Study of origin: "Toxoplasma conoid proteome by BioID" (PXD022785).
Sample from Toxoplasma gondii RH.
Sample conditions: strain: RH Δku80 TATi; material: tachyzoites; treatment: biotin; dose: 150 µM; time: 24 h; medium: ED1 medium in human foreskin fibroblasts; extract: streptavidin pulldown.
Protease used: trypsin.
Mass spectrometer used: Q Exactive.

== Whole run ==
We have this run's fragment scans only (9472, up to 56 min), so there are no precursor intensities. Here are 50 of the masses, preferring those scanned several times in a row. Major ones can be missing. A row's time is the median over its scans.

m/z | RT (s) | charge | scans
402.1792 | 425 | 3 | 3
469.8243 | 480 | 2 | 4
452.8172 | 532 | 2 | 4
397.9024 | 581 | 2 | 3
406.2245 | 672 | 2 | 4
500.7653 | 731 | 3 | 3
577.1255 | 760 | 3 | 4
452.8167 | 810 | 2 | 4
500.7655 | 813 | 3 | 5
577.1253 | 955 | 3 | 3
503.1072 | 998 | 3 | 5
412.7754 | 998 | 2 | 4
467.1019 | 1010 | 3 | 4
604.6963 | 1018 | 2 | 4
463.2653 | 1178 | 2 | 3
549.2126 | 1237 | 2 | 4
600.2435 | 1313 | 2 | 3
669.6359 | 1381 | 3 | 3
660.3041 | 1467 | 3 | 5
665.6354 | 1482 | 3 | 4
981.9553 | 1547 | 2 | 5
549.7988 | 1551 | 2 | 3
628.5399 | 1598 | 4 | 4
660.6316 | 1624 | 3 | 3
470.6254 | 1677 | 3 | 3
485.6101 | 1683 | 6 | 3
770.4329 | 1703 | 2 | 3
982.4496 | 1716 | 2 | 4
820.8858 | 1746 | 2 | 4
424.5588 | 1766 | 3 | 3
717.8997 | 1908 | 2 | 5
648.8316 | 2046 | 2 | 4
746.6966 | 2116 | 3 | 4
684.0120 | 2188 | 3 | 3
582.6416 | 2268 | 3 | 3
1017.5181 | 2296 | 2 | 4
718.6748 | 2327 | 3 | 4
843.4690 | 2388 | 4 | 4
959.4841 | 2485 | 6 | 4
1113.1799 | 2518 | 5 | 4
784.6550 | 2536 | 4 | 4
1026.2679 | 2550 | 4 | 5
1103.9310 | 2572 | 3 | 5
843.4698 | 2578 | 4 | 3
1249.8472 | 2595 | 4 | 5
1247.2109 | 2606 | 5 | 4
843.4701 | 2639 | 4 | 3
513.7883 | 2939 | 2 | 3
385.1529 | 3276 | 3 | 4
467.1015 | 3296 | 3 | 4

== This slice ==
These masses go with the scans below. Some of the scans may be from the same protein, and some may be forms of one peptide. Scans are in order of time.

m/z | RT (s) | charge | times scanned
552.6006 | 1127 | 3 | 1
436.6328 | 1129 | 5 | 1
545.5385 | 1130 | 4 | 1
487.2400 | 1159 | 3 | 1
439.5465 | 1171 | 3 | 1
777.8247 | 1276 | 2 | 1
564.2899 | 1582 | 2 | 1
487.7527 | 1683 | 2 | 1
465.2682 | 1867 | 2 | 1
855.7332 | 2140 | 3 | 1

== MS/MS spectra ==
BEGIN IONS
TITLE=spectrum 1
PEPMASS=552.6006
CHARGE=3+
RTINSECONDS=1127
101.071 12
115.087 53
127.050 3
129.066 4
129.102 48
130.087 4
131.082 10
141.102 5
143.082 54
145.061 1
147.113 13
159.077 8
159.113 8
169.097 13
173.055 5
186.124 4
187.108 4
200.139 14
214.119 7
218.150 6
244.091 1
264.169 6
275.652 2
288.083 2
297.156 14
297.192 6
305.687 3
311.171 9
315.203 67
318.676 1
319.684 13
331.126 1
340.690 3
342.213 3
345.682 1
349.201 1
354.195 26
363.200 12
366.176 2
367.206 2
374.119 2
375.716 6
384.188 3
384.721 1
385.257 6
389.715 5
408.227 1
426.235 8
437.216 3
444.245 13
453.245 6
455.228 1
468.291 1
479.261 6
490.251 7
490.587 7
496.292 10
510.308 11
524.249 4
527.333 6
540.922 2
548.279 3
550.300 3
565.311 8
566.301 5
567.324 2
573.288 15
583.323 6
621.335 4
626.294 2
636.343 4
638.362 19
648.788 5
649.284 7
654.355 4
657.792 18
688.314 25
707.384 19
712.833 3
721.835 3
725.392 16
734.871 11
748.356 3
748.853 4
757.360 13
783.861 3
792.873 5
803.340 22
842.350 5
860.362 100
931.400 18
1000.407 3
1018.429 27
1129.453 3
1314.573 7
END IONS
Fragment assignments:
mz,ion
101.07,imm. Q
115.09,a2
129.07,int. AG
129.10,y1-H2O
130.09,y1-NH3
131.08,int. SA-CO
141.10,int. PA-CO
143.08,b2
145.06,int. GD-CO
147.11,y1
159.08,int. SA
169.10,int. PA
173.06,int. GD
186.12,a3
200.14,y2-H2O
214.12,b3
218.15,y2
244.09,int. AGD
288.08,int. GDD
297.16,int. PAQ
297.19,y3-H2O
311.17,b7-NH3^2+
315.20,y3
319.68,b7^2+
331.13,int. SAGD
342.21,b4
354.20,b8-H2O^2+
363.20,b8^2+
374.12,int. DEE
384.19,int. PAQS
389.72,b9-H2O^2+
426.24,y4-H2O
444.25,y4
455.23,int. PAQSA
510.31,b6
573.29,y5
621.34,b7-NH3
638.36,b7
648.79,y13-H2O^2+
649.28,y13-NH3^2+
657.79,y13^2+
688.31,y6
707.38,b8-H2O
712.83,y14-H2O^2+
721.84,y14^2+
725.39,b8
748.36,y15-H2O^2+
748.85,y15-NH3^2+
757.36,y15^2+
792.87,y16^2+
803.34,y7
842.35,y8-H2O
860.36,y8
931.40,y9
1018.43,y10
1129.45,y11-NH3
1314.57,y13
Putative peptide: AAAKPAQSAGDDEEPAK [0.99]

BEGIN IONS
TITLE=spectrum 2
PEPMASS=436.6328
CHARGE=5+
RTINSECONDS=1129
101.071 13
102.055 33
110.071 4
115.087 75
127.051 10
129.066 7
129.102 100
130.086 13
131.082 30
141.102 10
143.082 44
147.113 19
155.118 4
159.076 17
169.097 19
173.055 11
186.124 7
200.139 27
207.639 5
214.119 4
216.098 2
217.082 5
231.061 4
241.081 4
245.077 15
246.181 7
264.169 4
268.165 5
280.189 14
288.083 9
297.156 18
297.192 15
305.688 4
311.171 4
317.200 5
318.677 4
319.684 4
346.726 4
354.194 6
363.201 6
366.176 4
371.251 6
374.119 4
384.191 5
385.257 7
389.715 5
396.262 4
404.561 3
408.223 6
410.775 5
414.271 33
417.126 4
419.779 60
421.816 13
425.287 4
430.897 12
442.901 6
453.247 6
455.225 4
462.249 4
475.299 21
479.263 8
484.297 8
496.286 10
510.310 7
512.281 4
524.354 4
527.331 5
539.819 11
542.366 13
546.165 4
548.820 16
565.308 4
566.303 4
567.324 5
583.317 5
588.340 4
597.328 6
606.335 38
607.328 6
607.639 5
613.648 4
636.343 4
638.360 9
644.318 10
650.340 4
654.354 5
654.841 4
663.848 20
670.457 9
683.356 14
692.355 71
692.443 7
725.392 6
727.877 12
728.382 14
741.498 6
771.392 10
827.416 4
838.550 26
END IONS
Relative to scan 1, the neutral mass is about 523.35 Da heavier. The peaks in common include that scan's b2, b3, b7, b7^2+, b8, b8^2+ and y1. Shifted by that mass: that scan's y2 to 741.50 (y7 here), y3 to 838.55 (y8 here).
Fragment assignments:
mz,ion
101.07,imm. Q
102.06,imm. E
115.09,a2
129.07,int. AG
129.10,y1-H2O
130.09,y1-NH3
131.08,int. SA-CO
141.10,int. PA-CO
143.08,b2
147.11,y1
159.08,int. SA
169.10,int. PA
173.06,int. GD
186.12,a3
200.14,int. AK
207.64,y4^2+
214.12,b3
216.10,int. QS
217.08,int. DE-CO
231.06,int. DD
245.08,int. DE
246.18,y2
268.17,int. PAV
280.19,y8^3+
288.08,int. GDD
297.16,int. PAQ
297.19,int. AKP
311.17,b7-NH3^2+
319.68,b7^2+
354.19,b8-H2O^2+
363.20,b8^2+
371.25,y7^2+
374.12,int. DEE
389.72,b9-H2O^2+
396.26,y4-H2O
404.56,y11^3+
414.27,y4
417.13,int. GDDE
419.78,y8^2+
425.29,int. PAKK
442.90,y12^3+
455.23,int. PAQSA
475.30,y9-H2O^2+
484.30,y9^2+
539.82,y10-H2O^2+
542.37,y5
548.82,y10^2+
597.33,y11-H2O^2+
606.34,y11^2+
638.36,b7
654.84,y12-H2O^2+
663.85,y12^2+
670.46,y6
683.36,y13-H2O^2+
692.36,y13^2+
725.39,b8
727.88,y14^2+
728.38,y14^2+ iso1
741.50,y7
771.39,y15^2+
838.55,y8
Putative peptide: AAAKPAQSAGDDEEPAKKPAVK [0.99]

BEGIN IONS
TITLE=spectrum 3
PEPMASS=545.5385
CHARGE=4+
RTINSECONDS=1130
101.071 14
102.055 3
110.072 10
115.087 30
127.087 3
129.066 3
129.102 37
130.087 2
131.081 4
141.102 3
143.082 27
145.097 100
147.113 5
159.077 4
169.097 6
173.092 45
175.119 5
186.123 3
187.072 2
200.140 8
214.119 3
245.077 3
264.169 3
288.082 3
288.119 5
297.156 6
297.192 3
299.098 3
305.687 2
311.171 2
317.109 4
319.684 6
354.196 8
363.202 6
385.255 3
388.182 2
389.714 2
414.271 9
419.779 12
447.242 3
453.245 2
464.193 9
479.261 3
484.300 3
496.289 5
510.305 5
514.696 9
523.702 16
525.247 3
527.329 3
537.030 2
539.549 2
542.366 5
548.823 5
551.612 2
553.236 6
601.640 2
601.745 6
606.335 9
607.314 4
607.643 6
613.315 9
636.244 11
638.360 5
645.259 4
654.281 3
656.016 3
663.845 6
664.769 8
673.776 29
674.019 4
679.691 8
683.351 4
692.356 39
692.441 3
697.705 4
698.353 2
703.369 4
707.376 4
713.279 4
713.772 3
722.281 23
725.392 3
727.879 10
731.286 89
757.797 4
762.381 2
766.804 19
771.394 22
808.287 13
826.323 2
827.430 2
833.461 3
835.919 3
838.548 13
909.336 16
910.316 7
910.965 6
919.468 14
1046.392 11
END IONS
Same neutral mass as scan 2, in a different charge state and at about the same time. The peaks in common include scan 2's y8^2+, y9^2+, y10^2+, y11^2+, y12^2+, y13^2+, y14^2+ and y15^2+.
Fragment assignments:
mz,ion
101.07,imm. Q
102.06,imm. E
115.09,a2
129.10,y1-H2O
130.09,y1-NH3
143.08,b2
147.11,y1
186.12,a3
214.12,b3
288.08,int. GDD
297.16,int. PAQ
297.19,int. AKP
311.17,b7-NH3^2+
319.68,b7^2+
354.20,b8-H2O^2+
363.20,b8^2+
389.71,b9-H2O^2+
414.27,y4
419.78,y8^2+
484.30,y9^2+
510.31,b6
542.37,y5
548.82,y10^2+
606.34,y11^2+
613.32,y18^3+
638.36,b7
656.02,y19^3+
663.85,y12^2+
679.69,y20^3+
683.35,y13-H2O^2+
692.36,y13^2+
703.37,y21^3+
725.39,b8
727.88,y14^2+
762.38,y15-H2O^2+
771.39,y15^2+
838.55,y8
919.47,y18^2+
Putative peptide: AAAKPAQSAGDDEEPAKKPAVK [0.99]
Looks chimeric with: TADGSGVHTGDGDC(+57.02)ER (3+), giving b2 173.09, y1 175.12, b3 288.12, y3 464.19, y5 636.24, y7 808.29, y8 909.34, y9 1046.39

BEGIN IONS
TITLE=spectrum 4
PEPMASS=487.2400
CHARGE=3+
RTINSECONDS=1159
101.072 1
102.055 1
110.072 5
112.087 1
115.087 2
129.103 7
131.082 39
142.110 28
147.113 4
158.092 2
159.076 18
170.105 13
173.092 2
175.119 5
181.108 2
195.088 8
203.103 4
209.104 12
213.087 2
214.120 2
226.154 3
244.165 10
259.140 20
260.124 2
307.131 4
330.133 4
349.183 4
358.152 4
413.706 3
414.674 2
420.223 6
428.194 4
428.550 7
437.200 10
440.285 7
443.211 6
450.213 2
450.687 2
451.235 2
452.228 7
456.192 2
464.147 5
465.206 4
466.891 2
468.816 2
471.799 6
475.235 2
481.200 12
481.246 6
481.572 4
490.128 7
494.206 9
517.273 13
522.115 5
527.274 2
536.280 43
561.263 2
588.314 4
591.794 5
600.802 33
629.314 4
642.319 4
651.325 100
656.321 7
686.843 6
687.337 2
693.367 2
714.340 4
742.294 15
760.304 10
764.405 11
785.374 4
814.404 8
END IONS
Fragment assignments:
mz,ion
102.06,imm. E
112.09,imm. R-NH3
131.08,a2
158.09,y1-NH3
159.08,b2
173.09,int. AT
175.12,y1
259.14,y5^2+
260.12,b3
349.18,y3
420.22,y4
428.19,b8-NH3^2+
517.27,y5
527.27,y10-H2O^2+
536.28,y10^2+
588.31,y6
591.79,y11-H2O^2+
600.80,y11^2+
642.32,y12-H2O^2+
651.33,y12^2+
686.84,y13^2+
814.40,y8
Putative peptide: SATETRPEAPASSR [0.99]

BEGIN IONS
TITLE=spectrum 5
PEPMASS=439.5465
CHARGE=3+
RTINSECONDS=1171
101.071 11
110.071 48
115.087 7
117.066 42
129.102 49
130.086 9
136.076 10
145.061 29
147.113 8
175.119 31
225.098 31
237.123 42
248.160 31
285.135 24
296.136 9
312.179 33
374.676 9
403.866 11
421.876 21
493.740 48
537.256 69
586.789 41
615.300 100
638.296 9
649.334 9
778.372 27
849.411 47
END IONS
Fragment assignments:
mz,ion
101.07,imm. Q
110.07,imm. H
117.07,a2
129.10,y1-H2O
130.09,y1-NH3
145.06,b2
147.11,y1
225.10,int. SH
248.16,y2
296.14,int. SHA
493.74,y8^2+
537.26,y9^2+
586.79,y10^2+
615.30,y11^2+
649.33,y5
778.37,y6
849.41,y7
Putative peptide: SGVSHAEC(+57.02)IQTK [0.99]

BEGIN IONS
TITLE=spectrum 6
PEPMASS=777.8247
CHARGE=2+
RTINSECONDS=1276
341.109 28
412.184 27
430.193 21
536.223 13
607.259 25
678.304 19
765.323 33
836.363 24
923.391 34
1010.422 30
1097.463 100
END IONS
Fragment assignments:
mz,ion
341.11,b4-H2O
536.22,y4
607.26,y5
678.30,y6
765.32,y7
836.36,y8
923.39,y9
1010.42,y10
1097.46,y11
Putative peptide: EDGGVSSSASAASNC(+57.02)R [0.99]

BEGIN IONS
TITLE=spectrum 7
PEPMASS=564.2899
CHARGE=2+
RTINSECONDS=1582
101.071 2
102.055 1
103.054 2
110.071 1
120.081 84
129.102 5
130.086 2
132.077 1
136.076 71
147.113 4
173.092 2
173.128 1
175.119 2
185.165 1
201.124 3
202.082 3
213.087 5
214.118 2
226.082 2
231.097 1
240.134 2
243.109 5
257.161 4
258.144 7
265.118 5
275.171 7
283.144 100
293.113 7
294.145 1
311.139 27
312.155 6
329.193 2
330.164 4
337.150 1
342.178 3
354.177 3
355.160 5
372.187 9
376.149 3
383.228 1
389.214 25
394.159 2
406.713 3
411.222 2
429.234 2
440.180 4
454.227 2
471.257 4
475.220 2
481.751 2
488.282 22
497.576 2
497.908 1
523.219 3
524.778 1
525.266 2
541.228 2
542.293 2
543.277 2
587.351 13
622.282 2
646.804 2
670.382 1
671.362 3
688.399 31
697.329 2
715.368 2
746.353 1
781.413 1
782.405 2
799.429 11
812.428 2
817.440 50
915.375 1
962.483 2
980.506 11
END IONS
Fragment assignments:
mz,ion
101.07,imm. Q
102.06,imm. E
120.08,imm. F
129.10,y1-H2O
130.09,y1-NH3
136.08,imm. Y
147.11,y1
173.13,int. TV-CO
201.12,int. TV
213.09,int. ET-H2O
214.12,int. VN
231.10,int. ET
243.11,int. NQ
257.16,y2-H2O
258.14,y2-NH3
265.12,int. YE-CO
275.17,y2
283.14,a2
293.11,int. YE
311.14,b2
312.16,int. ETV-H2O
330.16,int. ETV
342.18,int. VNQ
372.19,y3-NH3
376.15,int. YET-H2O
389.21,y3
394.16,int. YET
429.23,int. ETVV
440.18,b3
471.26,y4-NH3
481.75,y8-H2O^2+
488.28,y4
523.22,b4-H2O
541.23,b4
587.35,y5
622.28,b5-H2O
670.38,y6-H2O
688.40,y6
799.43,y7-H2O
817.44,y7
980.51,y8
Putative peptide: FYETVVNQK [0.99]

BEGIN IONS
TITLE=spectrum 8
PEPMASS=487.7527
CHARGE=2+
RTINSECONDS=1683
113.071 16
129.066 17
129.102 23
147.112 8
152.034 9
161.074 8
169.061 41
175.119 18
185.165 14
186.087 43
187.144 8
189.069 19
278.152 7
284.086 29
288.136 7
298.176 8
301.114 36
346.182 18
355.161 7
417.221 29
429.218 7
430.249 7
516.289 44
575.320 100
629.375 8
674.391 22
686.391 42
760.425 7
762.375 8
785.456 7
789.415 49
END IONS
Fragment assignments:
mz,ion
129.10,y1-H2O
147.11,y1
169.06,b2-NH3
186.09,b2
278.15,y2
284.09,b3-NH3
298.18,int. PSL
301.11,b3
429.22,int. PSLM
575.32,y5
674.39,y6
789.42,y7
Putative peptide: GQDVPSLMK [0.99]
Looks chimeric with: GMVGIVAGGGR (2+), giving y1 175.12, b2 189.07, b3 288.14, y4 346.18, y5 417.22, y6 516.29, y7 629.38, y8 686.39, y9 785.46

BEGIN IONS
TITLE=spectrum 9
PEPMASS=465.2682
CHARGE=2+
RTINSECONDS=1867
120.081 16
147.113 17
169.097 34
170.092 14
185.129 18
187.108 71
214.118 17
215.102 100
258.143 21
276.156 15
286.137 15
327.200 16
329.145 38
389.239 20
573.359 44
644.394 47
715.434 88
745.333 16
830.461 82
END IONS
Fragment assignments:
mz,ion
147.11,y1
185.13,int. AL
187.11,a2
214.12,int. AAA
215.10,b2
258.14,a3
276.16,y2
286.14,b3
327.20,int. AAAL
329.15,int. DAAA
389.24,y3
573.36,y5
644.39,y6
715.43,y7
830.46,y8
Putative peptide: VDAAALLEK [0.99]

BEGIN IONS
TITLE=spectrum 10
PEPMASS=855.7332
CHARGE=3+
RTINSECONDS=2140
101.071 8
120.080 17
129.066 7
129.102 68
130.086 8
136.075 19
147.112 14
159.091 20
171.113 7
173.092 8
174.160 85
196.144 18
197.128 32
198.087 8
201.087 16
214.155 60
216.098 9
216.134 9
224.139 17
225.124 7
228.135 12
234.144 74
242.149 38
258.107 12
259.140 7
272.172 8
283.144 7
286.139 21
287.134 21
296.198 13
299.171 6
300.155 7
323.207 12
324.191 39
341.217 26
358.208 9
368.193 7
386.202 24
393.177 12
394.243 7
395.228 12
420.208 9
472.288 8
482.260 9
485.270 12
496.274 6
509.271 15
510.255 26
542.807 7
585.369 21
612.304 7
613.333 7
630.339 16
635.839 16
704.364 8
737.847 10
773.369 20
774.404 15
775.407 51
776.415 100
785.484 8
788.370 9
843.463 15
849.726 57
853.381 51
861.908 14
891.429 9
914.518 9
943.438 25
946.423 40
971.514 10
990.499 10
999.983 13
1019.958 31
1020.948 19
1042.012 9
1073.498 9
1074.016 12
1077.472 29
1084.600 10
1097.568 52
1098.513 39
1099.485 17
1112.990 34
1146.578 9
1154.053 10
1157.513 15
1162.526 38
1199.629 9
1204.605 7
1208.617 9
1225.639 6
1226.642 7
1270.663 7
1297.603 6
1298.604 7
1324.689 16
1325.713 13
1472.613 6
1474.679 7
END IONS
Fragment assignments:
mz,ion
101.07,a1
120.08,imm. F
129.10,y1-H2O
130.09,y1-NH3
147.11,y1
159.09,imm. W
171.11,int. VA
214.16,a2
216.13,y2-H2O
224.14,b2-H2O
225.12,b2-NH3
234.14,y2
242.15,b2
286.14,int. VAD
299.17,int. IQG
300.16,int. IAD
323.21,b3-H2O
324.19,b3-NH3
341.22,b3
394.24,b4-H2O
395.23,b4-NH3
420.21,y4
509.27,b5-H2O
510.26,b5-NH3
542.81,y10^2+
630.34,y6
737.85,y13^2+
773.37,y14^2+
843.46,y8
849.73,precursor-H2O^3+
853.38,y15^2+
946.42,y16^2+
971.51,y9
1019.96,y17^2+
1073.50,b18^2+
1077.47,y18^2+
1084.60,y10
1112.99,y19^2+
1157.51,b20-H2O^2+
1162.53,y20^2+
1199.63,y11
1474.68,y13
Putative peptide: QLVADFWC(+57.02)AC(+57.02)DDIQGRPIADSK [0.99]

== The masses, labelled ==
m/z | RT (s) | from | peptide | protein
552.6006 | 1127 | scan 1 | AAAKPAQSAGDDEEPAK | Elongation factor 1-gamma, putative (B9Q2T3)
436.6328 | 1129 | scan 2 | AAAKPAQSAGDDEEPAKKPAVK | Elongation factor 1-gamma, putative (B9Q2T3)
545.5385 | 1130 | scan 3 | AAAKPAQSAGDDEEPAKKPAVK | Elongation factor 1-gamma, putative (B9Q2T3)
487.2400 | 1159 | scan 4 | SATETRPEAPASSR | Sugar phosphate transporter domain-containing protein (A0A7J6KBP6)
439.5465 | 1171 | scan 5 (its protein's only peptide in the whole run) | SGVSHAEC(+57.02)IQTK | Selenide, water dikinase (V4ZM83) (rests on one peptide)
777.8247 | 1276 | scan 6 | EDGGVSSSASAASNC(+57.02)R | Sugar phosphate transporter domain-containing protein (A0A7J6KBP6)
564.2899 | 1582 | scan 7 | FYETVVNQK | Elongation factor 1-gamma, putative (B9Q2T3)
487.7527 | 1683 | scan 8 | GQDVPSLMK | Elongation factor 1-gamma, putative (B9Q2T3)
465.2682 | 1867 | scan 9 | VDAAALLEK | Elongation factor 1-gamma, putative (B9Q2T3)
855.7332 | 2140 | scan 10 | QLVADFWC(+57.02)AC(+57.02)DDIQGRPIADSK | Elongation factor 1-gamma, putative (B9Q2T3)

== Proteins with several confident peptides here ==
- Scans 1, 2, 3, 7, 8, 9 and 10: 6 peptides of Elongation factor 1-gamma, putative (BN1205_007630, B9Q2T3). These scans cover residues 167-175, 182-190, 214-235, 340-348 and 370-391 of its 394 residues.
- Scans 4 and 6: 2 peptides of Sugar phosphate transporter domain-containing protein (TGRH88_010370, A0A7J6KBP6). These scans cover residues 9-24 and 113-126 of its 467 residues.